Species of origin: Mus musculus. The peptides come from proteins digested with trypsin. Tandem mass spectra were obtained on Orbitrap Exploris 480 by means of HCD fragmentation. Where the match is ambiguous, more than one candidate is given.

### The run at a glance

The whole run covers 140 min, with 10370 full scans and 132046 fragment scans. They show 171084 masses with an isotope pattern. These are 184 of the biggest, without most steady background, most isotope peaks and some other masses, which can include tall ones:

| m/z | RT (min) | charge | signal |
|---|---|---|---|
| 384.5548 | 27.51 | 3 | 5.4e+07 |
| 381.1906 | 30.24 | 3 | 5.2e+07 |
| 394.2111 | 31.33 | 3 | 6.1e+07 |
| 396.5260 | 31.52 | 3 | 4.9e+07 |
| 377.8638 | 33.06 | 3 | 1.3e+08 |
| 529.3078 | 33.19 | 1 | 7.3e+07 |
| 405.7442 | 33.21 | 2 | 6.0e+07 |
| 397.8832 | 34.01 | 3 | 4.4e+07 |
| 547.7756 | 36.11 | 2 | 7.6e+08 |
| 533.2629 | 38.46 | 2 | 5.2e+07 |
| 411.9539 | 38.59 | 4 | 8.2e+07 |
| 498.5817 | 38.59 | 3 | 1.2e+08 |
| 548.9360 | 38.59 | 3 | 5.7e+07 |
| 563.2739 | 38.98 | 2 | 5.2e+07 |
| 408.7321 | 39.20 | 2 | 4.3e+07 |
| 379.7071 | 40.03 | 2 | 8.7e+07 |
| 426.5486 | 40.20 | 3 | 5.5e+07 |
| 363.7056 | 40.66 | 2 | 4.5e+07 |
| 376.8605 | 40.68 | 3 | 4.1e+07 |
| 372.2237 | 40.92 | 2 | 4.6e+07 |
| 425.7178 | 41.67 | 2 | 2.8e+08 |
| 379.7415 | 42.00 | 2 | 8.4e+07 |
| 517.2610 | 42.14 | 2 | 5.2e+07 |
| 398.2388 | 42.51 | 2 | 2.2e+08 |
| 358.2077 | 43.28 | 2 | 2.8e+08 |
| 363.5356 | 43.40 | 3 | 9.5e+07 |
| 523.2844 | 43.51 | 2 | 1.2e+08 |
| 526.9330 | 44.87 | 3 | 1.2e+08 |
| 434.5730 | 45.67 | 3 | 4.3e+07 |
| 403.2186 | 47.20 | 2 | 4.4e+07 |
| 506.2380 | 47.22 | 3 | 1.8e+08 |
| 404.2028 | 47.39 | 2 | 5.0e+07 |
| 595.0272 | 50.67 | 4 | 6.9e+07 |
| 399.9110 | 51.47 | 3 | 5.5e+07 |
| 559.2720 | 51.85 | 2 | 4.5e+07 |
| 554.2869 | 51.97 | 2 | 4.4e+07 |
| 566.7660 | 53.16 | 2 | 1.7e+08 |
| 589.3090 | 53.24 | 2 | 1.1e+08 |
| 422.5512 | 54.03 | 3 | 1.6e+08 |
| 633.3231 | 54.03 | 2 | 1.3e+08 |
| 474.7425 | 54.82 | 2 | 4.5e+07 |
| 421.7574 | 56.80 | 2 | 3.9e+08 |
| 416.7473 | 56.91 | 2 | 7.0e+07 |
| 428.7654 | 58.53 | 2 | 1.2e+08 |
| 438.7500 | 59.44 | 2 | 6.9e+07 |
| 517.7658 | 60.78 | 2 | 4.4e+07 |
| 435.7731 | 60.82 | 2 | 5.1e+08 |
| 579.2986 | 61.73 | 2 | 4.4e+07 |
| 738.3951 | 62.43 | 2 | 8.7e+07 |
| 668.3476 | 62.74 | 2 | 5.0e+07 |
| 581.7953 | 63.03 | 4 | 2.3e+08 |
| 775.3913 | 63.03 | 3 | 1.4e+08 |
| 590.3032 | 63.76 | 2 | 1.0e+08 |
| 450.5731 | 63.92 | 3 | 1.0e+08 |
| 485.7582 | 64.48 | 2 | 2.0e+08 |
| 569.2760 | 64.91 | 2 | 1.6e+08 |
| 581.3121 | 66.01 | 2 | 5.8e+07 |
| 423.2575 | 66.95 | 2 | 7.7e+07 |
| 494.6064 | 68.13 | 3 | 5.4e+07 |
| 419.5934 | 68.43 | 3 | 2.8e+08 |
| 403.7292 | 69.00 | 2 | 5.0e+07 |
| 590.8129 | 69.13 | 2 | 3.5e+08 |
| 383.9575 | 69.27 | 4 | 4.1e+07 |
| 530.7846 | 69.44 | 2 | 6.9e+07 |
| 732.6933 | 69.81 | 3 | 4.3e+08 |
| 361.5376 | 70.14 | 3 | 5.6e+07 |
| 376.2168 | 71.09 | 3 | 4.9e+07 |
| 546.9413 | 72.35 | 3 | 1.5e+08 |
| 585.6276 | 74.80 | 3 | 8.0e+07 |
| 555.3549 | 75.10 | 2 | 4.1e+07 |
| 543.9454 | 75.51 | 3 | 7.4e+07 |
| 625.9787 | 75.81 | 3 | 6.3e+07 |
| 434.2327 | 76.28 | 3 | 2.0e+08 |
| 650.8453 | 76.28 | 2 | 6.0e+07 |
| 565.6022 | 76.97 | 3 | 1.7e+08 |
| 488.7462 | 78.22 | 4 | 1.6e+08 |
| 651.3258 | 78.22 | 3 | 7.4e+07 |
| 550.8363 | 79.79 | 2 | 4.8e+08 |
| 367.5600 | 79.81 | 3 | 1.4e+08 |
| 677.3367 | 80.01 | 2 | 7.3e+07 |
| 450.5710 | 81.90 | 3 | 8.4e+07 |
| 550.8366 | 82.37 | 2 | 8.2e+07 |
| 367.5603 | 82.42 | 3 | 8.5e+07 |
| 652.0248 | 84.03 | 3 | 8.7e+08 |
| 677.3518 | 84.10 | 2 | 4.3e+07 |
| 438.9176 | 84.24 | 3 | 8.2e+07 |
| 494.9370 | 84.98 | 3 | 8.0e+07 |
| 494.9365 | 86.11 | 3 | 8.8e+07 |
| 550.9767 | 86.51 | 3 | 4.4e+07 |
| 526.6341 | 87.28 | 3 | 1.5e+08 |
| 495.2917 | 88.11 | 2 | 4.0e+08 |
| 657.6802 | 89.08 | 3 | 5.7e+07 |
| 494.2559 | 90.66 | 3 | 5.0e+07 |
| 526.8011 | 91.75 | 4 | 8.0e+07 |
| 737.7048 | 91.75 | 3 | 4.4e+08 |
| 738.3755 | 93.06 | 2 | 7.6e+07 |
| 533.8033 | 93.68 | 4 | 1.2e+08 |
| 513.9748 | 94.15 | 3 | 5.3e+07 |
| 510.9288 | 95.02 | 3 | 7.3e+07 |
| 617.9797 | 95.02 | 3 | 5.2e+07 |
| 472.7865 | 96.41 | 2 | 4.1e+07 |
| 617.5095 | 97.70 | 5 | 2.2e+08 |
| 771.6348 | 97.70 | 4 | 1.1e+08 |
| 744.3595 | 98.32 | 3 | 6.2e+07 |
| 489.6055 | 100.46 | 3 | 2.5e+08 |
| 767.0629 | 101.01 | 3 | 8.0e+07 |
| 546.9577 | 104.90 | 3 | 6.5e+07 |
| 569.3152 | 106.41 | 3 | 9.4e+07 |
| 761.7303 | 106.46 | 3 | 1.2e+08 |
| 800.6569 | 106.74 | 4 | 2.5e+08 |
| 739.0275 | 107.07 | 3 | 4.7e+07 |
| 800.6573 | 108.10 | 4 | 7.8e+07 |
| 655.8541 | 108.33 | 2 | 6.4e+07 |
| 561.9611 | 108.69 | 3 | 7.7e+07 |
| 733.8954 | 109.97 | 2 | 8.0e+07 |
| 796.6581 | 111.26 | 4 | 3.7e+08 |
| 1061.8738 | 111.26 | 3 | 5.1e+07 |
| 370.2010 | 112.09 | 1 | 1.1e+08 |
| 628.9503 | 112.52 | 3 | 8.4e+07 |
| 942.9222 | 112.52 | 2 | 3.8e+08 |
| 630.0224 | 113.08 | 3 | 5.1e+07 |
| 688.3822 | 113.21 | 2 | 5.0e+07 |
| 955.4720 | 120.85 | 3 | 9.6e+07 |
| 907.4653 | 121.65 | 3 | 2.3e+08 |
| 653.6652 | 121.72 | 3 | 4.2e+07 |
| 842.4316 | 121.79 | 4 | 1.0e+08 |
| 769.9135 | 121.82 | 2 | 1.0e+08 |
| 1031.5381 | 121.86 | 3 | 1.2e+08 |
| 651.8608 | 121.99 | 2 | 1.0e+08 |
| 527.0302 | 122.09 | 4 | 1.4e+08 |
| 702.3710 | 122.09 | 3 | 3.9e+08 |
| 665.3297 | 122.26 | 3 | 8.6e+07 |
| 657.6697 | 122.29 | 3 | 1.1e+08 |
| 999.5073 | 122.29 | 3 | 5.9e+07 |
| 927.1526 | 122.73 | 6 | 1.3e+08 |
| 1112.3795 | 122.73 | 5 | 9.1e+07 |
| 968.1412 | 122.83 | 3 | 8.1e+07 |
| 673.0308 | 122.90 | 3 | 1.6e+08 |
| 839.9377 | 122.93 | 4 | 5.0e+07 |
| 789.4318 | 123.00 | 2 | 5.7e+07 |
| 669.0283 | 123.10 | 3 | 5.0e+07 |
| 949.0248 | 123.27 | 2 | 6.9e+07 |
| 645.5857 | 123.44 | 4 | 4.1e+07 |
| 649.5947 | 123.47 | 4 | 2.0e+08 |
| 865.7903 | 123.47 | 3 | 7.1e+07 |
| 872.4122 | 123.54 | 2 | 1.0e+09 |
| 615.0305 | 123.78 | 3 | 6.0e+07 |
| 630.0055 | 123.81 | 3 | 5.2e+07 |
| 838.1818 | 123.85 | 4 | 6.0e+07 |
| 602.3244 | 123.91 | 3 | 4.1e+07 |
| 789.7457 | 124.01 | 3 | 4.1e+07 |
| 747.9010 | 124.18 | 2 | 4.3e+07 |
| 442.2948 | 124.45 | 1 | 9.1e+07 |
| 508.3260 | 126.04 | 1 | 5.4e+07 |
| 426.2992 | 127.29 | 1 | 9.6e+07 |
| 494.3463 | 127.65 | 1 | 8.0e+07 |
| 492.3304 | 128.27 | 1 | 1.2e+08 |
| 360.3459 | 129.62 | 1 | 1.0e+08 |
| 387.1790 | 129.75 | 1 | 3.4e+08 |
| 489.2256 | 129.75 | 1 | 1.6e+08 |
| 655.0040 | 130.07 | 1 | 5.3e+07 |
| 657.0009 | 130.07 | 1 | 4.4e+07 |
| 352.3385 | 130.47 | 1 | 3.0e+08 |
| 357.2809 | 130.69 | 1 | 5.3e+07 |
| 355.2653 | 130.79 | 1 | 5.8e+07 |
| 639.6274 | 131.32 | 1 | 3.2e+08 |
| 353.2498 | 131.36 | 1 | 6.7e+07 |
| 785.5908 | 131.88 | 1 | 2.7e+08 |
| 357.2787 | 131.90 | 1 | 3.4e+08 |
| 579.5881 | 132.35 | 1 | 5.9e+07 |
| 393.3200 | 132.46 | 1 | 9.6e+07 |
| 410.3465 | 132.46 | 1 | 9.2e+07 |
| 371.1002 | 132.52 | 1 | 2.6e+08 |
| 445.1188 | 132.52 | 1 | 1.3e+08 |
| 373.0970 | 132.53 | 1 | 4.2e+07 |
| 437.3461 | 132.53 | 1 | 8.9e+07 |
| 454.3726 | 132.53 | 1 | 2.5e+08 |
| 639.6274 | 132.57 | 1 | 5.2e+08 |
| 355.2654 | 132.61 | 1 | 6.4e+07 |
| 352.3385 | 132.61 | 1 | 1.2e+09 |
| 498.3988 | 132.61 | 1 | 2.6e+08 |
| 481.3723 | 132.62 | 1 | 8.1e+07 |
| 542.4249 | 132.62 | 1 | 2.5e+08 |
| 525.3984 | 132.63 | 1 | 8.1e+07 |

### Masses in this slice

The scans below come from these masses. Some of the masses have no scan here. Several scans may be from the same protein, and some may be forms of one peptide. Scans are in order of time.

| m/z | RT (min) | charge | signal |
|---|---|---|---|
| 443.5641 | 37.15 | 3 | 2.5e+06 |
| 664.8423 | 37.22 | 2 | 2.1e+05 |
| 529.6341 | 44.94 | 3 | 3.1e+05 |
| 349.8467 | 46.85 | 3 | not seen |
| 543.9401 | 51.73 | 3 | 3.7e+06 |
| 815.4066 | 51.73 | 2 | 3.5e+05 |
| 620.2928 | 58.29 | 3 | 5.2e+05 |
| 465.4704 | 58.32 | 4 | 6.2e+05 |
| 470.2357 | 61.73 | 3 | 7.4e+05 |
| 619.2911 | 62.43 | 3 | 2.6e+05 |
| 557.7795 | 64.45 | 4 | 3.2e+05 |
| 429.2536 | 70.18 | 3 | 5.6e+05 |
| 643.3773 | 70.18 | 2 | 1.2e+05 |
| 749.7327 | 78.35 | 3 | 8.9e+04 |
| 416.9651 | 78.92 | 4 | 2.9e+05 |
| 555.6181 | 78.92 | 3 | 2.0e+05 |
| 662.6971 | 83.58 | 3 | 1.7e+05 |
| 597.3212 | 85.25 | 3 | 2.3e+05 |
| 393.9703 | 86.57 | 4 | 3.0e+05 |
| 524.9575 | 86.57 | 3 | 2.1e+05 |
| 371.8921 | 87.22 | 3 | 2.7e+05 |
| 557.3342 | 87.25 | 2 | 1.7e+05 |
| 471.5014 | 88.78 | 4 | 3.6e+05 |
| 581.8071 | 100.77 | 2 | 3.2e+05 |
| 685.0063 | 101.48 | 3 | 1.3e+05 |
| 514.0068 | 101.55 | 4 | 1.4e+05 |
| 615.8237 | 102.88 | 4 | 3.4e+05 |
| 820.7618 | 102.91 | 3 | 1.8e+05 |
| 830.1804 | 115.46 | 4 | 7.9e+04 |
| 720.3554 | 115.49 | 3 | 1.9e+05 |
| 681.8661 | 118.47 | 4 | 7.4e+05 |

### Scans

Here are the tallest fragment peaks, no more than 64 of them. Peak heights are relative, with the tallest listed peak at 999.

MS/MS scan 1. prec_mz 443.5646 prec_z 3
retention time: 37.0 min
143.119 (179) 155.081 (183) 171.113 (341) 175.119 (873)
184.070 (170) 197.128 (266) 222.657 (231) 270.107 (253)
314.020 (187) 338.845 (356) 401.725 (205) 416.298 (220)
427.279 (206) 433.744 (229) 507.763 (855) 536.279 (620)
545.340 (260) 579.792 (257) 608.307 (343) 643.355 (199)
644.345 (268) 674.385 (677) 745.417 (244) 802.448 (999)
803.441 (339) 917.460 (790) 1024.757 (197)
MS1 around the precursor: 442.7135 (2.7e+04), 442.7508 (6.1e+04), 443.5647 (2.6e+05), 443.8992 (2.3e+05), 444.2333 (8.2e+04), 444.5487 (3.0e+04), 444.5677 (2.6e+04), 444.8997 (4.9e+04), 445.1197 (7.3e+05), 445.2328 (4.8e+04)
ID: LGSGPDGAEEIKR (prob. 99%)
Marked peaks:
143.119 (179) [a2] 155.081 (183) [GP internal] 171.113 (341) [b2] 175.119 (873) [y1]
184.070 (170) [?] 197.128 (266) [?] 222.657 (231) [?] 270.107 (253) [GPD internal]
314.020 (187) [?] 338.845 (356) [?] 401.725 (205) [y7++] 416.298 (220) [y3]
427.279 (206) [?] 433.744 (229) [?] 507.763 (855) [y9++] 536.279 (620) [y10++]
545.340 (260) [y4] 579.792 (257) [y11++] 608.307 (343) [y12++] 643.355 (199) [?]
644.345 (268) [?] 674.385 (677) [y5] 745.417 (244) [y6] 802.448 (999) [y7]
803.441 (339) [?] 917.460 (790) [y8] 1024.757 (197) [?]

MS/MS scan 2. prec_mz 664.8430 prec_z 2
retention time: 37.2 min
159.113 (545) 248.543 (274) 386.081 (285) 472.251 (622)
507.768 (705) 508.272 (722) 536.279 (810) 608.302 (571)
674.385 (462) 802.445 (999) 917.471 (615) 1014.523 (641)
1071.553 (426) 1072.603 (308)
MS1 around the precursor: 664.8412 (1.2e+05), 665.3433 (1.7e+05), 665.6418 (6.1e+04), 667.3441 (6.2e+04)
Same neutral mass as scan 1, in a different charge state and at about the same time. Recurring here: that scan's y5, y7, y8, y9++, y10++ and y12++.
ID: LGSGPDGAEEIKR (prob. 99%)
Marked peaks:
159.113 (545) [?] 248.543 (274) [?] 386.081 (285) [?] 472.251 (622) [?]
507.768 (705) [y9++] 508.272 (722) [y9++ M+1] 536.279 (810) [y10++] 608.302 (571) [y12++]
674.385 (462) [y5] 802.445 (999) [y7] 917.471 (615) [y8] 1014.523 (641) [y9]
1071.553 (426) [y10] 1072.603 (308) [?]

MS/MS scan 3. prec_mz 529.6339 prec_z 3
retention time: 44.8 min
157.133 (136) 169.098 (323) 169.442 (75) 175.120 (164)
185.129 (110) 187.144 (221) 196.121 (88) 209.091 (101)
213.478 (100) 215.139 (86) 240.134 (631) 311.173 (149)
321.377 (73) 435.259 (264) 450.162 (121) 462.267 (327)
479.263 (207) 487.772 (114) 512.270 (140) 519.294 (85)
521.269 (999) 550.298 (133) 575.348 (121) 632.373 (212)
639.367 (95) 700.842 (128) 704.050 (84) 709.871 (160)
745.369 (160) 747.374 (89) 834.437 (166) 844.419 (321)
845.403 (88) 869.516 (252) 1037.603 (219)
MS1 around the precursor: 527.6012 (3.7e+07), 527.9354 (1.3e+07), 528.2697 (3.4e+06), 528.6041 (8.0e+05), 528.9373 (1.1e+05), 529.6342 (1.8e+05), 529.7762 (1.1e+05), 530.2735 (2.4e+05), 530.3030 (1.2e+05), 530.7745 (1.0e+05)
ID: APAAPAAPAPAEKTPVK (prob. 85%) / another sequence or form (prob. 15%)
Marked peaks:
157.133 (136) [?] 169.098 (323) [b2] 169.442 (75) [?] 175.120 (164) [?]
185.129 (110) [?] 187.144 (221) [?] 196.121 (88) [?] 209.091 (101) [?]
213.478 (100) [?] 215.139 (86) [?] 240.134 (631) [b3] 311.173 (149) [b4]
321.377 (73) [?] 435.259 (264) [y8++] 450.162 (121) [?] 462.267 (327) [y9-NH3++]
479.263 (207) [b6] 487.772 (114) [?] 512.270 (140) [?] 519.294 (85) [?]
521.269 (999) [?] 550.298 (133) [b7] 575.348 (121) [?] 632.373 (212) [?]
639.367 (95) [?] 700.842 (128) [?] 704.050 (84) [?] 709.871 (160) [?]
745.369 (160) [?] 747.374 (89) [?] 834.437 (166) [?] 844.419 (321) [?]
845.403 (88) [?] 869.516 (252) [y8] 1037.603 (219) [y10]

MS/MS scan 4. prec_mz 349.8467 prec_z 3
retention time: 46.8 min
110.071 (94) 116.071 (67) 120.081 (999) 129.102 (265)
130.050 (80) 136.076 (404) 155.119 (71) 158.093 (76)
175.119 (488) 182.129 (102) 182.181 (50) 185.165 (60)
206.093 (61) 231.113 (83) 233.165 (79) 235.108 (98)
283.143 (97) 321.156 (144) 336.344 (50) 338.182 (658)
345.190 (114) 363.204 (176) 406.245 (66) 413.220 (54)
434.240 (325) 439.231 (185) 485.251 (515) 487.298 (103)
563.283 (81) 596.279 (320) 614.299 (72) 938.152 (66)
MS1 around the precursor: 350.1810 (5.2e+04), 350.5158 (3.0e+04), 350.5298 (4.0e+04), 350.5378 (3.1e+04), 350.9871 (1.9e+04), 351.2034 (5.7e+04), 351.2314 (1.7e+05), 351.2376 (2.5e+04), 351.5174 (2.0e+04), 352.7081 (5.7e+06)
ID: KAYAEFYR (prob. 99%)
Marked peaks:
110.071 (94) [?] 116.071 (67) [?] 120.081 (999) [imm. F] 129.102 (265) [?]
130.050 (80) [?] 136.076 (404) [imm. Y] 155.119 (71) [?] 158.093 (76) [y1-NH3]
175.119 (488) [y1] 182.129 (102) [b2-H2O] 182.181 (50) [?] 185.165 (60) [?]
206.093 (61) [?] 231.113 (83) [?] 233.165 (79) [?] 235.108 (98) [AY internal]
283.143 (97) [?] 321.156 (144) [y2-NH3] 336.344 (50) [?] 338.182 (658) [y2]
345.190 (114) [b3-H2O] 363.204 (176) [b3] 406.245 (66) [a4] 413.220 (54) [?]
434.240 (325) [b4] 439.231 (185) [?] 485.251 (515) [y3] 487.298 (103) [?]
563.283 (81) [b5] 596.279 (320) [y4-H2O] 614.299 (72) [y4] 938.152 (66) [?]

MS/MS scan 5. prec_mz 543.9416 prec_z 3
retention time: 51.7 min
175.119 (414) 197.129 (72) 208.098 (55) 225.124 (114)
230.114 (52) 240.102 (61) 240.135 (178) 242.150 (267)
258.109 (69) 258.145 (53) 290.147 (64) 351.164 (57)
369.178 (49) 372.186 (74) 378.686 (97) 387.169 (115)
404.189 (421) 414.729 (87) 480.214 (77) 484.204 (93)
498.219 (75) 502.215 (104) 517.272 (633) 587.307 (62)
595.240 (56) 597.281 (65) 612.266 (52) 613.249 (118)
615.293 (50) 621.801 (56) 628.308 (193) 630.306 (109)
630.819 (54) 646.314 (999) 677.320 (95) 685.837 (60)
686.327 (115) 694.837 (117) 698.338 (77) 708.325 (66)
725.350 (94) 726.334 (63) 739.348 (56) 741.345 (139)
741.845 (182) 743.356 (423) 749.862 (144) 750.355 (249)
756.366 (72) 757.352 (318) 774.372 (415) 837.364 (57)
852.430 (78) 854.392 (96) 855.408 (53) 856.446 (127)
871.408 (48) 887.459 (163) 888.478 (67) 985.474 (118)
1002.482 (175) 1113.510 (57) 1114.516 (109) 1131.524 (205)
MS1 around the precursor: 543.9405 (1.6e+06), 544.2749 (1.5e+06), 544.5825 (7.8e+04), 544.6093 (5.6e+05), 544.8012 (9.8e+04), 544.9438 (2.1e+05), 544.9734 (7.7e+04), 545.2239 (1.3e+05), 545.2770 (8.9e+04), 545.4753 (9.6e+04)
ID: LQEKEDLQELNDR (prob. 99%)
Marked peaks:
175.119 (414) [y1] 197.129 (72) [?] 208.098 (55) [?] 225.124 (114) [b2-NH3]
230.114 (52) [QE-CO internal] 240.102 (61) [?] 240.135 (178) [EK-H2O internal] 242.150 (267) [b2]
258.109 (69) [QE internal] 258.145 (53) [EK internal] 290.147 (64) [y2] 351.164 (57) [?]
369.178 (49) [?] 372.186 (74) [b6++] 378.686 (97) [y6-H2O++] 387.169 (115) [?]
404.189 (421) [y3] 414.729 (87) [?] 480.214 (77) [?] 484.204 (93) [?]
498.219 (75) [?] 502.215 (104) [EKED internal] 517.272 (633) [y4] 587.307 (62) [?]
595.240 (56) [?] 597.281 (65) [?] 612.266 (52) [?] 613.249 (118) [?]
615.293 (50) [?] 621.801 (56) [y10-NH3++] 628.308 (193) [y5-H2O] 630.306 (109) [?]
630.819 (54) [?] 646.314 (999) [y5] 677.320 (95) [?] 685.837 (60) [y11-H2O++]
686.327 (115) [y11-NH3++] 694.837 (117) [y11++] 698.338 (77) [?] 708.325 (66) [?]
725.350 (94) [b6-H2O] 726.334 (63) [b6-NH3] 739.348 (56) [?] 741.345 (139) [?]
741.845 (182) [?] 743.356 (423) [b6] 749.862 (144) [y12-H2O++] 750.355 (249) [y12-NH3++]
756.366 (72) [y6-H2O] 757.352 (318) [y6-NH3] 774.372 (415) [y6] 837.364 (57) [?]
852.430 (78) [?] 854.392 (96) [?] 855.408 (53) [?] 856.446 (127) [b7]
871.408 (48) [?] 887.459 (163) [y7] 888.478 (67) [?] 985.474 (118) [?]
1002.482 (175) [y8] 1113.510 (57) [y9-H2O] 1114.516 (109) [?] 1131.524 (205) [y9]

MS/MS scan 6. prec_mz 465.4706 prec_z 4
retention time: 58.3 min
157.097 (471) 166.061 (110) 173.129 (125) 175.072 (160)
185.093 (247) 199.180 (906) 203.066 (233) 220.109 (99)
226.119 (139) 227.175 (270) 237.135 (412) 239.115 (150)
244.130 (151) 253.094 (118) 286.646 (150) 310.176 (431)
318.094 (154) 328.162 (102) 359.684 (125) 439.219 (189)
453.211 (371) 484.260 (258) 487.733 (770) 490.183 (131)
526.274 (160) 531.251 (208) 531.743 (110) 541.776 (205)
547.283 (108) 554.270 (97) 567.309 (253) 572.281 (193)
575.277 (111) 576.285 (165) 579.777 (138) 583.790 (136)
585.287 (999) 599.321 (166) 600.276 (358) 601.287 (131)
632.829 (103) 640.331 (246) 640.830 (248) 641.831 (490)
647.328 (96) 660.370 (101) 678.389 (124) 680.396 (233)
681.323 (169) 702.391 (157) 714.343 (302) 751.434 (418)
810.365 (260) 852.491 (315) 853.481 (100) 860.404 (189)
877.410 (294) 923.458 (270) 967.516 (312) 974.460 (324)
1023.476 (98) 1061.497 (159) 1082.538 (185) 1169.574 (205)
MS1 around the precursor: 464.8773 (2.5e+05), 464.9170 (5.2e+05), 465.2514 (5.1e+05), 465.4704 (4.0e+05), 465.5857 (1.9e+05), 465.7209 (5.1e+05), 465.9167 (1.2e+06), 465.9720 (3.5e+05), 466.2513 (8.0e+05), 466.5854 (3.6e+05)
ID: VHTDFTPSPYDHDSLK (prob. 99%)
Marked peaks:
157.097 (471) [?] 166.061 (110) [?] 173.129 (125) [?] 175.072 (160) [?]
185.093 (247) [?] 199.180 (906) [?] 203.066 (233) [?] 220.109 (99) [?]
226.119 (139) [?] 227.175 (270) [?] 237.135 (412) [b2] 239.115 (150) [?]
244.130 (151) [?] 253.094 (118) [?] 286.646 (150) [?] 310.176 (431) [?]
318.094 (154) [?] 328.162 (102) [?] 359.684 (125) [?] 439.219 (189) [?]
453.211 (371) [b4] 484.260 (258) [?] 487.733 (770) [y8++] 490.183 (131) [?]
526.274 (160) [?] 531.251 (208) [y9++] 531.743 (110) [?] 541.776 (205) [?]
547.283 (108) [?] 554.270 (97) [?] 567.309 (253) [?] 572.281 (193) [a5]
575.277 (111) [?] 576.285 (165) [?] 579.777 (138) [y10++] 583.790 (136) [?]
585.287 (999) [?] 599.321 (166) [y5] 600.276 (358) [b5] 601.287 (131) [?]
632.829 (103) [?] 640.331 (246) [?] 640.830 (248) [?] 641.831 (490) [?]
647.328 (96) [?] 660.370 (101) [?] 678.389 (124) [?] 680.396 (233) [?]
681.323 (169) [?] 702.391 (157) [?] 714.343 (302) [y6] 751.434 (418) [?]
810.365 (260) [?] 852.491 (315) [?] 853.481 (100) [?] 860.404 (189) [?]
877.410 (294) [y7] 923.458 (270) [?] 967.516 (312) [?] 974.460 (324) [y8]
1023.476 (98) [?] 1061.497 (159) [y9] 1082.538 (185) [?] 1169.574 (205) [?]
Further peaks fit a co-eluting peptide: ILSDDTALKEYK (3+), giving b2 227.175, y2 310.176, y3 439.219, y5 680.396, y6 751.434, y7 852.491, y8 967.516, y9 1082.538, y10 1169.574

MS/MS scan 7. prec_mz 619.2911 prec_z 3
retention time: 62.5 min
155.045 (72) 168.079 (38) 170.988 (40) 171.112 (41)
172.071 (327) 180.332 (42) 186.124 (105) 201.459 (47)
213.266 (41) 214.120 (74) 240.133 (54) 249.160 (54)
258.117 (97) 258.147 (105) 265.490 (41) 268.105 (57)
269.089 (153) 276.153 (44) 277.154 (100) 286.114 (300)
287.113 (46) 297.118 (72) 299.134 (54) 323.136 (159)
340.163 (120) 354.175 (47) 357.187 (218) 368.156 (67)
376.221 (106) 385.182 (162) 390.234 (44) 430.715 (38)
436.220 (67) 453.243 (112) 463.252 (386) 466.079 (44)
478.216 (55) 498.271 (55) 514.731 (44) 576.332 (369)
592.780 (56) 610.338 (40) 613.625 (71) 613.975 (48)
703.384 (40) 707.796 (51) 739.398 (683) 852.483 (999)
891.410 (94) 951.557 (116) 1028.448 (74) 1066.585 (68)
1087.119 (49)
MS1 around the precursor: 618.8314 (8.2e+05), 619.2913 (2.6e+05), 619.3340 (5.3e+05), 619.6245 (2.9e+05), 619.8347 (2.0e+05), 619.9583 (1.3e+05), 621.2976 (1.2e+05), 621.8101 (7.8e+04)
ID: QGAGLNMGVHNALDSDEK (prob. 90%)
Marked peaks:
155.045 (72) [?] 168.079 (38) [b2-H2O] 170.988 (40) [?] 171.112 (41) [?]
172.071 (327) [?] 180.332 (42) [?] 186.124 (105) [?] 201.459 (47) [?]
213.266 (41) [?] 214.120 (74) [?] 240.133 (54) [?] 249.160 (54) [?]
258.117 (97) [?] 258.147 (105) [y2-H2O] 265.490 (41) [?] 268.105 (57) [?]
269.089 (153) [?] 276.153 (44) [y2] 277.154 (100) [?] 286.114 (300) [?]
287.113 (46) [?] 297.118 (72) [b4-NH3] 299.134 (54) [?] 323.136 (159) [?]
340.163 (120) [?] 354.175 (47) [?] 357.187 (218) [?] 368.156 (67) [?]
376.221 (106) [?] 385.182 (162) [?] 390.234 (44) [?] 430.715 (38) [?]
436.220 (67) [?] 453.243 (112) [?] 463.252 (386) [?] 466.079 (44) [?]
478.216 (55) [y4] 498.271 (55) [?] 514.731 (44) [y9++] 576.332 (369) [?]
592.780 (56) [y11++] 610.338 (40) [?] 613.625 (71) [prec-NH3+++] 613.975 (48) [?]
703.384 (40) [?] 707.796 (51) [?] 739.398 (683) [?] 852.483 (999) [?]
891.410 (94) [y8] 951.557 (116) [?] 1028.448 (74) [y9] 1066.585 (68) [?]
1087.119 (49) [?]
Further peaks fit a co-eluting peptide: GNNVLYISTQK (2+), giving b2 172.071, b3 286.114, b4 385.182, y4 463.252, y5 576.332, y6 739.398, y7 852.483

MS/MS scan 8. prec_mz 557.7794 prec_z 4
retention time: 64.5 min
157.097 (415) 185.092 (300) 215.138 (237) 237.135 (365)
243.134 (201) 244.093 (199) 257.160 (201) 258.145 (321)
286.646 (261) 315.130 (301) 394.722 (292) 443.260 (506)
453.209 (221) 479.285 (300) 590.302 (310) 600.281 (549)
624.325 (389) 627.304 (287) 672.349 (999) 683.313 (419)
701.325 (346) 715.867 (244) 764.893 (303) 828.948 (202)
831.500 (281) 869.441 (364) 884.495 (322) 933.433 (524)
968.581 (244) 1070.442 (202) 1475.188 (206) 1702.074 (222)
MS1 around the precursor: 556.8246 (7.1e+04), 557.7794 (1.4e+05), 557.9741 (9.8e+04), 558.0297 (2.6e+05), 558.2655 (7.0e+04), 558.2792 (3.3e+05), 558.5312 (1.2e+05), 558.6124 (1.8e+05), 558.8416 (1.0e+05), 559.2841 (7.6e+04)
Against scan 6, the neutral mass is about 369.24 Da heavier. The peaks in common include that scan's b2, b4 and b5. Moved by the same mass, divided by the ion's charge: scan 6's y8++ to 672.349 (y11++ here), y9++ to 715.867 (y12++ here).
ID: VHTDFTPSPYDHDSLKLQK (prob. 90%)
Marked peaks:
157.097 (415) [?] 185.092 (300) [?] 215.138 (237) [?] 237.135 (365) [b2]
243.134 (201) [?] 244.093 (199) [?] 257.160 (201) [y2-H2O] 258.145 (321) [y2-NH3]
286.646 (261) [?] 315.130 (301) [?] 394.722 (292) [?] 443.260 (506) [?]
453.209 (221) [b4] 479.285 (300) [?] 590.302 (310) [?] 600.281 (549) [b5]
624.325 (389) [?] 627.304 (287) [?] 672.349 (999) [y11++] 683.313 (419) [b6-H2O]
701.325 (346) [b6] 715.867 (244) [y12++] 764.893 (303) [?] 828.948 (202) [?]
831.500 (281) [y7] 869.441 (364) [?] 884.495 (322) [?] 933.433 (524) [?]
968.581 (244) [?] 1070.442 (202) [?] 1475.188 (206) [?] 1702.074 (222) [?]

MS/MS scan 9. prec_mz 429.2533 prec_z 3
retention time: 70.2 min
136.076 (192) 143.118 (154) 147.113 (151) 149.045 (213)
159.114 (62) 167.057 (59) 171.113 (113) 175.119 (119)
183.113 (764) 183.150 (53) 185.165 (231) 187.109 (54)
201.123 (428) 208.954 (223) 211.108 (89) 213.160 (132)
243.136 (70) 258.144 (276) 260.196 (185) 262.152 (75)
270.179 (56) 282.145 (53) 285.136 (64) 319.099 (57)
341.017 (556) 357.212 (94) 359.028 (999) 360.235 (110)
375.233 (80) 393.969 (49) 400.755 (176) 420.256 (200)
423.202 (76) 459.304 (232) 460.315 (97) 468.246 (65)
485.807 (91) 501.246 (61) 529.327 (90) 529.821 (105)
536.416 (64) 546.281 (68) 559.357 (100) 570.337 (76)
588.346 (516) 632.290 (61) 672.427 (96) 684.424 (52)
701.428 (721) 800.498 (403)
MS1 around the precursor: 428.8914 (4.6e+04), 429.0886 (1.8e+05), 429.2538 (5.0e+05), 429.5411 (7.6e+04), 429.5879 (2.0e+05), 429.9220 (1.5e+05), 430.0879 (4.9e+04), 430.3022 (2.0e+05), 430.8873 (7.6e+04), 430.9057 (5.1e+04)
ID: EVSGIVLEVGRK (prob. 99%)
Marked peaks:
136.076 (192) [?] 143.118 (154) [?] 147.113 (151) [y1] 149.045 (213) [?]
159.114 (62) [?] 167.057 (59) [?] 171.113 (113) [?] 175.119 (119) [?]
183.113 (764) [?] 183.150 (53) [?] 185.165 (231) [?] 187.109 (54) [?]
201.123 (428) [a2] 208.954 (223) [?] 211.108 (89) [b2-H2O] 213.160 (132) [?]
243.136 (70) [?] 258.144 (276) [SGI internal] 260.196 (185) [?] 262.152 (75) [?]
270.179 (56) [GIV internal] 282.145 (53) [?] 285.136 (64) [?] 319.099 (57) [?]
341.017 (556) [?] 357.212 (94) [VSGI internal] 359.028 (999) [?] 360.235 (110) [y3]
375.233 (80) [?] 393.969 (49) [?] 400.755 (176) [y7++] 420.256 (200) [?]
423.202 (76) [?] 459.304 (232) [y4] 460.315 (97) [?] 468.246 (65) [b5-H2O]
485.807 (91) [y9++] 501.246 (61) [?] 529.327 (90) [y10++] 529.821 (105) [?]
536.416 (64) [?] 546.281 (68) [?] 559.357 (100) [?] 570.337 (76) [y5-H2O]
588.346 (516) [y5] 632.290 (61) [?] 672.427 (96) [?] 684.424 (52) [?]
701.428 (721) [y6] 800.498 (403) [y7]

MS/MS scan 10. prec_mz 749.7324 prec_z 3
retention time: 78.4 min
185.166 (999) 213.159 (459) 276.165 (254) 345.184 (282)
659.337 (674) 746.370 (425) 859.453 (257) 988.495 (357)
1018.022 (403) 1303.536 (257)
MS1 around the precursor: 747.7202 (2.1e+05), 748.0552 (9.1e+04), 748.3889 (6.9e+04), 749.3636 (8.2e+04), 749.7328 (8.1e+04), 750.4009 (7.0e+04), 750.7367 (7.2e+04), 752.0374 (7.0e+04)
ID: VIAQTVYGAKDIELSPEAQSK (prob. 90%)
Marked peaks:
185.166 (999) [a2] 213.159 (459) [b2] 276.165 (254) [?] 345.184 (282) [?]
659.337 (674) [y6] 746.370 (425) [y7] 859.453 (257) [y8] 988.495 (357) [y9]
1018.022 (403) [y19++] 1303.536 (257) [?]

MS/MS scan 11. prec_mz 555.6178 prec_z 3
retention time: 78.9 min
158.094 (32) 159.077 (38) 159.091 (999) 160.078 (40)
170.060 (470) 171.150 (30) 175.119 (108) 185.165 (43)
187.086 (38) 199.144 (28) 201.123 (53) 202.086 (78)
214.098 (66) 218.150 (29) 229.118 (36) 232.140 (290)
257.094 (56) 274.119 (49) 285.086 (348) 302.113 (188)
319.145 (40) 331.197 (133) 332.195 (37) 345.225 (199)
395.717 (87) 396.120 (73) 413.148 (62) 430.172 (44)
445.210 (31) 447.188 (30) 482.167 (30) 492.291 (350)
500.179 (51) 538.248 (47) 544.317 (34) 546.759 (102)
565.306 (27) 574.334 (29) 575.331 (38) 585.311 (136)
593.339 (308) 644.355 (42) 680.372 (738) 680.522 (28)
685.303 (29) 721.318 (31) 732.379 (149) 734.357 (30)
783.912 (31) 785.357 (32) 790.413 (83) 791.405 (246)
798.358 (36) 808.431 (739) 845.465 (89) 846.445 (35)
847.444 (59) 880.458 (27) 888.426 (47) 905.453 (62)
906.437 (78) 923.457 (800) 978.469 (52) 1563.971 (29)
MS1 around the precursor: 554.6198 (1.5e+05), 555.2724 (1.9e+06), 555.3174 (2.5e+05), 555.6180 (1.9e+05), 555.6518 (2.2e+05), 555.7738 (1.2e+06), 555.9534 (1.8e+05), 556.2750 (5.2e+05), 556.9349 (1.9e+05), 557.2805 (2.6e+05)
ID: EKDGFGSVLFSSHVR (prob. 90%)
Marked peaks:
158.094 (32) [y1-NH3] 159.077 (38) [?] 159.091 (999) [?] 160.078 (40) [?]
170.060 (470) [?] 171.150 (30) [?] 175.119 (108) [y1] 185.165 (43) [?]
187.086 (38) [b3++] 199.144 (28) [?] 201.123 (53) [?] 202.086 (78) [?]
214.098 (66) [?] 218.150 (29) [?] 229.118 (36) [?] 232.140 (290) [?]
257.094 (56) [?] 274.119 (49) [?] 285.086 (348) [?] 302.113 (188) [?]
319.145 (40) [?] 331.197 (133) [?] 332.195 (37) [?] 345.225 (199) [?]
395.717 (87) [?] 396.120 (73) [?] 413.148 (62) [?] 430.172 (44) [?]
445.210 (31) [?] 447.188 (30) [?] 482.167 (30) [?] 492.291 (350) [?]
500.179 (51) [?] 538.248 (47) [?] 544.317 (34) [?] 546.759 (102) [?]
565.306 (27) [?] 574.334 (29) [?] 575.331 (38) [?] 585.311 (136) [y5]
593.339 (308) [?] 644.355 (42) [?] 680.372 (738) [?] 680.522 (28) [?]
685.303 (29) [?] 721.318 (31) [b7] 732.379 (149) [y6] 734.357 (30) [?]
783.912 (31) [?] 785.357 (32) [?] 790.413 (83) [?] 791.405 (246) [?]
798.358 (36) [?] 808.431 (739) [?] 845.465 (89) [y7] 846.445 (35) [?]
847.444 (59) [?] 880.458 (27) [?] 888.426 (47) [?] 905.453 (62) [?]
906.437 (78) [?] 923.457 (800) [?] 978.469 (52) [?] 1563.971 (29) [?]
Further peaks fit a co-eluting peptide: WDQSTFIGR (2+), giving y2 232.140, b2 302.113, y3 345.225, b3 430.172, y4 492.291, y5 593.339, y6 680.372, y7 808.431, y8 923.457

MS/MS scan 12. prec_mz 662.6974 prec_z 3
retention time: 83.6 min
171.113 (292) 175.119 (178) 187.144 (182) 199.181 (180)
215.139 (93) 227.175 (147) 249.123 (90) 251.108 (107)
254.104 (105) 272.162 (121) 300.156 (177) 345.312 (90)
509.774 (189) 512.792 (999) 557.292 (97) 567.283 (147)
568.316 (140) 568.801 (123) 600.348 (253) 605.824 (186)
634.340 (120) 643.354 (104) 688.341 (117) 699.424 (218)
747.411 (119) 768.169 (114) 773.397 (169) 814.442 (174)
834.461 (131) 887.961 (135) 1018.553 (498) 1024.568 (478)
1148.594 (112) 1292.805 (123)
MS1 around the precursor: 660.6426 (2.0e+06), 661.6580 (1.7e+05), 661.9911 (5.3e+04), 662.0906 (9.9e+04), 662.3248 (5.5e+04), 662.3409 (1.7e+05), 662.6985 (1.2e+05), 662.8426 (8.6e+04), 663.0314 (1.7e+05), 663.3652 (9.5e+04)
ID: ILTLGLNQDPSPHPNTLR (prob. 90%)
Marked peaks:
171.113 (292) [?] 175.119 (178) [y1] 187.144 (182) [?] 199.181 (180) [a2]
215.139 (93) [?] 227.175 (147) [b2] 249.123 (90) [?] 251.108 (107) [?]
254.104 (105) [?] 272.162 (121) [TLG internal] 300.156 (177) [?] 345.312 (90) [?]
509.774 (189) [y9++] 512.792 (999) [?] 557.292 (97) [?] 567.283 (147) [y10++]
568.316 (140) [?] 568.801 (123) [?] 600.348 (253) [y5] 605.824 (186) [?]
634.340 (120) [?] 643.354 (104) [?] 688.341 (117) [y12++] 699.424 (218) [?]
747.411 (119) [?] 768.169 (114) [?] 773.397 (169) [y14++] 814.442 (174) [?]
834.461 (131) [y7] 887.961 (135) [?] 1018.553 (498) [y9] 1024.568 (478) [?]
1148.594 (112) [?] 1292.805 (123) [?]

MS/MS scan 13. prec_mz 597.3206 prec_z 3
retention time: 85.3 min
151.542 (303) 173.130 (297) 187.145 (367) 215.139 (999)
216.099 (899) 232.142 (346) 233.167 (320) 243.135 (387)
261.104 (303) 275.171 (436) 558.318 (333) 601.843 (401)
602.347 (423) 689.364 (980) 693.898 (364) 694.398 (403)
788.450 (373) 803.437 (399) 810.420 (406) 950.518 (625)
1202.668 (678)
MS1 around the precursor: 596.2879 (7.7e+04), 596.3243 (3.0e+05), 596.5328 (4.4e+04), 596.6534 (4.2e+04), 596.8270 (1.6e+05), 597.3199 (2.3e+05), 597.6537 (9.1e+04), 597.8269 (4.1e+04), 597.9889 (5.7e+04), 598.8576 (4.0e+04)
ID: SQGMALSLGDKINLSQK (prob. 90%)
Marked peaks:
151.542 (303) [?] 173.130 (297) [?] 187.145 (367) [?] 215.139 (999) [?]
216.099 (899) [b2] 232.142 (346) [?] 233.167 (320) [?] 243.135 (387) [?]
261.104 (303) [?] 275.171 (436) [y2] 558.318 (333) [y10++] 601.843 (401) [y11++]
602.347 (423) [y11++ M+1] 689.364 (980) [?] 693.898 (364) [y13++] 694.398 (403) [y13++ M+1]
788.450 (373) [?] 803.437 (399) [?] 810.420 (406) [?] 950.518 (625) [?]
1202.668 (678) [y11]

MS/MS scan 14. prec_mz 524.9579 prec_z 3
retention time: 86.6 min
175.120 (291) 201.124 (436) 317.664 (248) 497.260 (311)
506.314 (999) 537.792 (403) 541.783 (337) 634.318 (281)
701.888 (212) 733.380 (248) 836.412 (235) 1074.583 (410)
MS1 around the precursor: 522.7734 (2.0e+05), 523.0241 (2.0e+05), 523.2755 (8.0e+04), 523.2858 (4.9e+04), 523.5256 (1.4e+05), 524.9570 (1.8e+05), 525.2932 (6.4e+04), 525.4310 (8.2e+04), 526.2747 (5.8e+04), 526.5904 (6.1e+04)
ID: AVNTILDLVHHANR (prob. 90%)
Marked peaks:
175.120 (291) [y1] 201.124 (436) [?] 317.664 (248) [y5++] 497.260 (311) [y4]
506.314 (999) [?] 537.792 (403) [y9++] 541.783 (337) [?] 634.318 (281) [y5]
701.888 (212) [y12++] 733.380 (248) [y6] 836.412 (235) [?] 1074.583 (410) [y9]

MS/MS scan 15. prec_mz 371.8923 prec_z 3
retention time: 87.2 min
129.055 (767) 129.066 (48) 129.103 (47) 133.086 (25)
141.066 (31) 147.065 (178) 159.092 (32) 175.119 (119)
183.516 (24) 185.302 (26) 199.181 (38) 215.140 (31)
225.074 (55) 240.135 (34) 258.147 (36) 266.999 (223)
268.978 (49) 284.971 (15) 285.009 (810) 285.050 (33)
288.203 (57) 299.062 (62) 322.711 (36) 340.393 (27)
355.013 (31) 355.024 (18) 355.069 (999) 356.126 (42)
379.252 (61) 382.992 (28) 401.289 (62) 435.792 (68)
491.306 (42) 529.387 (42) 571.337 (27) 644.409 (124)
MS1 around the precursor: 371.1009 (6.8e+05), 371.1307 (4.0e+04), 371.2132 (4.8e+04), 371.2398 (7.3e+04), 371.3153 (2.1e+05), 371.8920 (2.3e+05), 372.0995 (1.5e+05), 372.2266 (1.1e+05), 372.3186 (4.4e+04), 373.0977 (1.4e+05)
ID: GGELLDKILR (prob. 90%)
Marked peaks:
129.055 (767) [?] 129.066 (48) [?] 129.103 (47) [?] 133.086 (25) [?]
141.066 (31) [?] 147.065 (178) [?] 159.092 (32) [?] 175.119 (119) [y1]
183.516 (24) [?] 185.302 (26) [?] 199.181 (38) [?] 215.140 (31) [?]
225.074 (55) [?] 240.135 (34) [?] 258.147 (36) [?] 266.999 (223) [?]
268.978 (49) [?] 284.971 (15) [?] 285.009 (810) [?] 285.050 (33) [?]
288.203 (57) [y2] 299.062 (62) [?] 322.711 (36) [y5++] 340.393 (27) [?]
355.013 (31) [?] 355.024 (18) [?] 355.069 (999) [?] 356.126 (42) [?]
379.252 (61) [y6++] 382.992 (28) [?] 401.289 (62) [y3] 435.792 (68) [y7++]
491.306 (42) [y8-H2O++] 529.387 (42) [y4] 571.337 (27) [?] 644.409 (124) [y5]

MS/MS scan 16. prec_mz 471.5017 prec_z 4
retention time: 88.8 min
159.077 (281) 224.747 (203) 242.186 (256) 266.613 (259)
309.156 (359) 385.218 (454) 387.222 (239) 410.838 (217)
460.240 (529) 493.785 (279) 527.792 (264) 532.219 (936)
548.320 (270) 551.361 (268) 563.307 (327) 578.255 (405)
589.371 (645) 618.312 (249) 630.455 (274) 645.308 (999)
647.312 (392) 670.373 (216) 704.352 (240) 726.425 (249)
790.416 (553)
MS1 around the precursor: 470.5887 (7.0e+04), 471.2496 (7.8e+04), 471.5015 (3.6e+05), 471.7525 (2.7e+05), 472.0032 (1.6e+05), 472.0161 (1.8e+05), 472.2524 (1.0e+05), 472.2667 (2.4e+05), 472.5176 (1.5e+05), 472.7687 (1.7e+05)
ID: MERDILADVNHPFVVK (prob. 90%)
Marked peaks:
159.077 (281) [?] 224.747 (203) [?] 242.186 (256) [?] 266.613 (259) [b4++]
309.156 (359) [?] 385.218 (454) [RDI internal] 387.222 (239) [?] 410.838 (217) [?]
460.240 (529) [?] 493.785 (279) [?] 527.792 (264) [y9++] 532.219 (936) [b4]
548.320 (270) [?] 551.361 (268) [?] 563.307 (327) [y10++] 578.255 (405) [?]
589.371 (645) [y5] 618.312 (249) [?] 630.455 (274) [?] 645.308 (999) [b5]
647.312 (392) [?] 670.373 (216) [?] 704.352 (240) [?] 726.425 (249) [y6]
790.416 (553) [?]

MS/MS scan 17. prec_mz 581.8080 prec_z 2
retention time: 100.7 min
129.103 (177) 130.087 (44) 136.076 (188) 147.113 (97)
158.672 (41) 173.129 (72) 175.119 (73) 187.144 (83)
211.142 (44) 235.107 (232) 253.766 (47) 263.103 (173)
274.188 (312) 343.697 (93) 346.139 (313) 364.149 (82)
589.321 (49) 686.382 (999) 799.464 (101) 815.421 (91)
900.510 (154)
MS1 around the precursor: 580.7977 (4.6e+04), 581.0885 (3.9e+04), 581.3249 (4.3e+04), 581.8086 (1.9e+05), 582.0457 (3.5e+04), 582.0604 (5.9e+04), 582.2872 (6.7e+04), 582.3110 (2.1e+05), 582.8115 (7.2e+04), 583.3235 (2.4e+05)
ID: DFTLPISDVR (prob. 99%)
Marked peaks:
129.103 (177) [?] 130.087 (44) [?] 136.076 (188) [?] 147.113 (97) [?]
158.672 (41) [?] 173.129 (72) [?] 175.119 (73) [y1] 187.144 (83) [?]
211.142 (44) [?] 235.107 (232) [a2] 253.766 (47) [?] 263.103 (173) [b2]
274.188 (312) [y2] 343.697 (93) [y6++] 346.139 (313) [b3-H2O] 364.149 (82) [b3]
589.321 (49) [y5] 686.382 (999) [y6] 799.464 (101) [y7] 815.421 (91) [?]
900.510 (154) [y8]

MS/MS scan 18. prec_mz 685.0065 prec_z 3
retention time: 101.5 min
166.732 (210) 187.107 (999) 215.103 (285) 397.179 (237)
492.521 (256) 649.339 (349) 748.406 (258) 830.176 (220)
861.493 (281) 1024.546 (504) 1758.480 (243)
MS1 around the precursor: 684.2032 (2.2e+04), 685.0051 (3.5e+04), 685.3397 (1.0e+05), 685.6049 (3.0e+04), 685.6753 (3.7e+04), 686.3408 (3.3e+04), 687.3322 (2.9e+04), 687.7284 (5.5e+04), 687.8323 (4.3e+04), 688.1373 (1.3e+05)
ID: DVYDDGKHVYLVTELMR (prob. 90%)
Marked peaks:
166.732 (210) [?] 187.107 (999) [a2] 215.103 (285) [b2] 397.179 (237) [b7++]
492.521 (256) [?] 649.339 (349) [y5] 748.406 (258) [y6] 830.176 (220) [?]
861.493 (281) [y7] 1024.546 (504) [y8] 1758.480 (243) [?]

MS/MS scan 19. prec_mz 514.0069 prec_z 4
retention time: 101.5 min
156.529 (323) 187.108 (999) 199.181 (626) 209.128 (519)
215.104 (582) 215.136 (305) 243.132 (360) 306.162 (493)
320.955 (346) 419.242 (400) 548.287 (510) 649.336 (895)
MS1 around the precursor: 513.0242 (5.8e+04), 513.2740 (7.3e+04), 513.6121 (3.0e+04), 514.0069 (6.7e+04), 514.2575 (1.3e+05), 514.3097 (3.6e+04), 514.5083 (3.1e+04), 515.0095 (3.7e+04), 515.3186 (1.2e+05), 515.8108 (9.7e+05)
ID: DVYDDGKHVYLVTELMR (prob. 90%)
Marked peaks:
156.529 (323) [?] 187.108 (999) [a2] 199.181 (626) [?] 209.128 (519) [?]
215.104 (582) [b2] 215.136 (305) [?] 243.132 (360) [?] 306.162 (493) [y2]
320.955 (346) [?] 419.242 (400) [y3] 548.287 (510) [y4] 649.336 (895) [y5]

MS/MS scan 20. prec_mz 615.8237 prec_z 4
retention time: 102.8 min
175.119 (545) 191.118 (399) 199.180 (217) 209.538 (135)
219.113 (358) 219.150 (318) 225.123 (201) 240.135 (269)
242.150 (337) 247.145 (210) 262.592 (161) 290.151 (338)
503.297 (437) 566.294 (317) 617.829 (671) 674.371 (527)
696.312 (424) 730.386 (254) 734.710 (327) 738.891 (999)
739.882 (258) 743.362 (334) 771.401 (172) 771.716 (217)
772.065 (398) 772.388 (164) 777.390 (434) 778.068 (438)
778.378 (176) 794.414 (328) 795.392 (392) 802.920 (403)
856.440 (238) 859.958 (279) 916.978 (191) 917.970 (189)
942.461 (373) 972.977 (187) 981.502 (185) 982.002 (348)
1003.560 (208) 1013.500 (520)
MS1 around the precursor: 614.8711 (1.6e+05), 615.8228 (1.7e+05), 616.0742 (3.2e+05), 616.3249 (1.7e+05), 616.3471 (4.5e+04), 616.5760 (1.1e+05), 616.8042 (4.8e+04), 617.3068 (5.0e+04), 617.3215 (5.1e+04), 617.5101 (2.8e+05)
Against scan 5, the neutral mass is about 830.46 Da heavier. The peaks in common include that scan's b2, b6, b7, y1 and y2.
ID: LQEKEDLQELNDRLAVYIDR (prob. 99%)
Marked peaks:
175.119 (545) [y1] 191.118 (399) [?] 199.180 (217) [?] 209.538 (135) [?]
219.113 (358) [?] 219.150 (318) [?] 225.123 (201) [b2-NH3] 240.135 (269) [?]
242.150 (337) [b2] 247.145 (210) [?] 262.592 (161) [?] 290.151 (338) [y2]
503.297 (437) [y8++] 566.294 (317) [y4] 617.829 (671) [y10++] 674.371 (527) [y11++]
696.312 (424) [?] 730.386 (254) [y12-NH3++] 734.710 (327) [?] 738.891 (999) [y12++]
739.882 (258) [?] 743.362 (334) [b6] 771.401 (172) [?] 771.716 (217) [?]
772.065 (398) [?] 772.388 (164) [?] 777.390 (434) [?] 778.068 (438) [?]
778.378 (176) [?] 794.414 (328) [y13-NH3++] 795.392 (392) [?] 802.920 (403) [y13++]
856.440 (238) [b7] 859.958 (279) [?] 916.978 (191) [y15++] 917.970 (189) [?]
942.461 (373) [?] 972.977 (187) [y16-NH3++] 981.502 (185) [y16++] 982.002 (348) [y16++ M+1]
1003.560 (208) [?] 1013.500 (520) [?]

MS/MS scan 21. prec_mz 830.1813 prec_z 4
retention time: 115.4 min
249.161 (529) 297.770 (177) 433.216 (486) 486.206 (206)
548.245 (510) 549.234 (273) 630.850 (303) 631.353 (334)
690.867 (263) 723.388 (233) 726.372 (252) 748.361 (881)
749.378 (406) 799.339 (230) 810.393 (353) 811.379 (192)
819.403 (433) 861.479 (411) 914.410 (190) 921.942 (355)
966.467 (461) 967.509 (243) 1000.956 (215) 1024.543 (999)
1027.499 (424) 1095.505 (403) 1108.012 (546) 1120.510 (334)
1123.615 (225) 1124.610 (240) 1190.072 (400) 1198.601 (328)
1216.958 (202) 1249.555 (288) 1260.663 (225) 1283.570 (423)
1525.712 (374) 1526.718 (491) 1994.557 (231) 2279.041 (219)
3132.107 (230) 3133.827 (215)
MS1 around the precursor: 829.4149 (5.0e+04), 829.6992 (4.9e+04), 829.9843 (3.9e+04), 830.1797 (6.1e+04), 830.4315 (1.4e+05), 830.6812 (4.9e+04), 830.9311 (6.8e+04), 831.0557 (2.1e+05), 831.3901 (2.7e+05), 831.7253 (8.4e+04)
ID: YGQHPNIITLKDVYDDGKHVYLVTELMR (prob. 90%)
Marked peaks:
249.161 (529) [?] 297.770 (177) [?] 433.216 (486) [?] 486.206 (206) [b4]
548.245 (510) [?] 549.234 (273) [?] 630.850 (303) [y10++] 631.353 (334) [y10++ M+1]
690.867 (263) [b12++] 723.388 (233) [y12++] 726.372 (252) [?] 748.361 (881) [?]
749.378 (406) [?] 799.339 (230) [?] 810.393 (353) [b7] 811.379 (192) [?]
819.403 (433) [?] 861.479 (411) [y7] 914.410 (190) [?] 921.942 (355) [?]
966.467 (461) [?] 967.509 (243) [?] 1000.956 (215) [?] 1024.543 (999) [y8]
1027.499 (424) [?] 1095.505 (403) [?] 1108.012 (546) [?] 1120.510 (334) [?]
1123.615 (225) [y9] 1124.610 (240) [y9 M+1] 1190.072 (400) [?] 1198.601 (328) [?]
1216.958 (202) [?] 1249.555 (288) [?] 1260.663 (225) [y10] 1283.570 (423) [?]
1525.712 (374) [?] 1526.718 (491) [?] 1994.557 (231) [?] 2279.041 (219) [?]
3132.107 (230) [?] 3133.827 (215) [?]

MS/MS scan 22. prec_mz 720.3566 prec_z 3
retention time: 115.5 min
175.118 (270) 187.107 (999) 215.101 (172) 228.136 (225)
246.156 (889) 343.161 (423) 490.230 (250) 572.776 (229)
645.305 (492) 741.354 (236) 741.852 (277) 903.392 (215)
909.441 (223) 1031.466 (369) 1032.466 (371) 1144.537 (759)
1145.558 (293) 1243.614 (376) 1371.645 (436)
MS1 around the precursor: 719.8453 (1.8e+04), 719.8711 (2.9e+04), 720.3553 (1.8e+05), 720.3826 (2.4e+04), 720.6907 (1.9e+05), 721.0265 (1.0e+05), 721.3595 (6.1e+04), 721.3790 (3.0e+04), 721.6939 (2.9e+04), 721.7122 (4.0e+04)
ID: DVQFAVQQVLQEEHFDAR (prob. 99%)
Marked peaks:
175.118 (270) [y1] 187.107 (999) [a2] 215.101 (172) [b2] 228.136 (225) [VQ internal]
246.156 (889) [y2] 343.161 (423) [b3] 490.230 (250) [b4] 572.776 (229) [y9++]
645.305 (492) [y5] 741.354 (236) [y12-H2O++] 741.852 (277) [y12-NH3++] 903.392 (215) [y7]
909.441 (223) [?] 1031.466 (369) [y8] 1032.466 (371) [y8 M+1] 1144.537 (759) [y9]
1145.558 (293) [?] 1243.614 (376) [y10] 1371.645 (436) [y11]

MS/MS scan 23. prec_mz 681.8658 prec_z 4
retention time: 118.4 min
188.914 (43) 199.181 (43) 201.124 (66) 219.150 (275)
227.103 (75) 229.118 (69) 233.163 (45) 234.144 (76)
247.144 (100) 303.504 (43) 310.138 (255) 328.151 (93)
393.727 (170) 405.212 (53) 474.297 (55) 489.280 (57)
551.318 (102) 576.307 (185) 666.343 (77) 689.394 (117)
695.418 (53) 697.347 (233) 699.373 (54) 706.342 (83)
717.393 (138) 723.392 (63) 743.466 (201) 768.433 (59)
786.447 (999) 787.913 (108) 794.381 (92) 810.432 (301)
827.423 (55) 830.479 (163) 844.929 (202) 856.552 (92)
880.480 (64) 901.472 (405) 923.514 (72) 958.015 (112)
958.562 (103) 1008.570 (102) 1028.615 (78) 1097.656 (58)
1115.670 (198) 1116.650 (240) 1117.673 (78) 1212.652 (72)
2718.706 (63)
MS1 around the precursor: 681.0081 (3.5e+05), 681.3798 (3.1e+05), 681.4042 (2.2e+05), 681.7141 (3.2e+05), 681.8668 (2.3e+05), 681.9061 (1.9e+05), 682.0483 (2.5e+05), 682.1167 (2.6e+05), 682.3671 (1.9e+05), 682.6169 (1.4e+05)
ID: DLKPENILLDEEGHIKLTDFGLSK (prob. 45%) / DLKPENILLDEEGHIKITDFGLSK (prob. 45%)
The sequence fits with Ile and with Leu.
Marked peaks for the leading candidate:
188.914 (43) [?] 199.181 (43) [?] 201.124 (66) [a2] 219.150 (275) [?]
227.103 (75) [?] 229.118 (69) [b2] 233.163 (45) [?] 234.144 (76) [y2]
247.144 (100) [?] 303.504 (43) [?] 310.138 (255) [?] 328.151 (93) [?]
393.727 (170) [?] 405.212 (53) [FGLS internal] 474.297 (55) [?] 489.280 (57) [?]
551.318 (102) [y5] 576.307 (185) [?] 666.343 (77) [y6] 689.394 (117) [?]
695.418 (53) [?] 697.347 (233) [b6] 699.373 (54) [?] 706.342 (83) [?]
717.393 (138) [?] 723.392 (63) [?] 743.466 (201) [?] 768.433 (59) [?]
786.447 (999) [?] 787.913 (108) [?] 794.381 (92) [?] 810.432 (301) [b7]
827.423 (55) [?] 830.479 (163) [?] 844.929 (202) [y15++] 856.552 (92) [?]
880.480 (64) [y8] 901.472 (405) [y16++] 923.514 (72) [b8] 958.015 (112) [y17++]
958.562 (103) [?] 1008.570 (102) [y9] 1028.615 (78) [?] 1097.656 (58) [?]
1115.670 (198) [?] 1116.650 (240) [?] 1117.673 (78) [?] 1212.652 (72) [?]
2718.706 (63) [?]

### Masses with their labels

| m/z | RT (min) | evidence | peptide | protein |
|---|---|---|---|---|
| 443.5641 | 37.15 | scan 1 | LGSGPDGAEEIKR | Rps6ka1 |
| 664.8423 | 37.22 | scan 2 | LGSGPDGAEEIKR | Rps6ka1 |
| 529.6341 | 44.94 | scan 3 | APAAPAAPAPAEKTPVK | H1-4 |
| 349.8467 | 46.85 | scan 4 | KAYAEFYR | Cox6c |
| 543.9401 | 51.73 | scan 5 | LQEKEDLQELNDR | Lmna |
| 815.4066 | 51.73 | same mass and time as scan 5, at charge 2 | LQEKEDLQELNDR | Lmna |
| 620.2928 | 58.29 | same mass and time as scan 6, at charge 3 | VHTDFTPSPYDHDSLK | Sash3 |
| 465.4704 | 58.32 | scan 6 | VHTDFTPSPYDHDSLK | Sash3 |
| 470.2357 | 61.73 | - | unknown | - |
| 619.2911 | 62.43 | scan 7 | QGAGLNMGVHNALDSDEK | Myo1g |
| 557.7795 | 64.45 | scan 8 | VHTDFTPSPYDHDSLKLQK | Sash3 |
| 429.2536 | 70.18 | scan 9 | EVSGIVLEVGRK | Cryzl1 |
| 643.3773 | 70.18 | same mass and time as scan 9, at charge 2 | EVSGIVLEVGRK | Cryzl1 |
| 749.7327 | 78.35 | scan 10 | VIAQTVYGAKDIELSPEAQSK | Mthfd1l |
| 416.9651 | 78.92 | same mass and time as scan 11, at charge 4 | EKDGFGSVLFSSHVR | Myo1g |
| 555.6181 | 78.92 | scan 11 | EKDGFGSVLFSSHVR | Myo1g |
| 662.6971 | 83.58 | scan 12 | ILTLGLNQDPSPHPNTLR | Rbsn |
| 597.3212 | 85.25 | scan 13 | SQGMALSLGDKINLSQK | Copb1 |
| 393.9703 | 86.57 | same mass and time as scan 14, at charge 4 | AVNTILDLVHHANR | Cars2 |
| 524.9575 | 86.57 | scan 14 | AVNTILDLVHHANR | Cars2 |
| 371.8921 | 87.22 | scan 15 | GGELLDKILR | Rps6ka1 (or a close relative) |
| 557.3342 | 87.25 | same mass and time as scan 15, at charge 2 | GGELLDKILR | Rps6ka1 (or a close relative) |
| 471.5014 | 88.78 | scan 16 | MERDILADVNHPFVVK | Rps6ka1 |
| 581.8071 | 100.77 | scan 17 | DFTLPISDVR | Mthfd1l |
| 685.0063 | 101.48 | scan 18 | DVYDDGKHVYLVTELMR | Rps6ka1 |
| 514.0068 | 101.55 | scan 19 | DVYDDGKHVYLVTELMR | Rps6ka1 |
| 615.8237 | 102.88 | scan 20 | LQEKEDLQELNDRLAVYIDR | Lmna |
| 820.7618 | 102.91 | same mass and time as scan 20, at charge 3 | LQEKEDLQELNDRLAVYIDR | Lmna |
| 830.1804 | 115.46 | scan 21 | YGQHPNIITLKDVYDDGKHVYLVTELMR | Rps6ka1 |
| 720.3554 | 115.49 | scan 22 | DVQFAVQQVLQEEHFDAR | Apeh |
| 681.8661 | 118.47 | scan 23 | DLKPENILLDEEGHIKLTDFGLSK (I or L uncertain) | Rps6ka1 (or a close relative) |

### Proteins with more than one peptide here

- Scans 1, 2, 15, 16, 18, 19, 21 and 23: 6 peptides of Ribosomal protein S6 kinase alpha-1 (Rps6ka1, P18653). These scans cover residues 111-126, 187-210, 294-306 and 455-492 of its 724 residues. 2 of the peptides could also come from a close relative.
- Scans 5 and 20: 2 peptides of Prelamin-A/C (Lmna, P48678). These scans cover residues 29-48 of its 665 residues.
- Scans 6 and 8: 2 peptides of SAM and SH3 domain-containing protein 3 (Sash3, Q8K352). These scans cover residues 180-198 of its 380 residues.
- Scans 7 and 11: 2 peptides of Unconventional myosin-Ig (Myo1g, Q5SUA5). These scans cover residues 239-256 and 868-882 of its 1024 residues.
- Scans 10 and 17: 2 peptides of Monofunctional C1-tetrahydrofolate synthase, mitochondrial (Mthfd1l, Q3V3R1). These scans cover residues 870-890 and 925-934 of its 977 residues.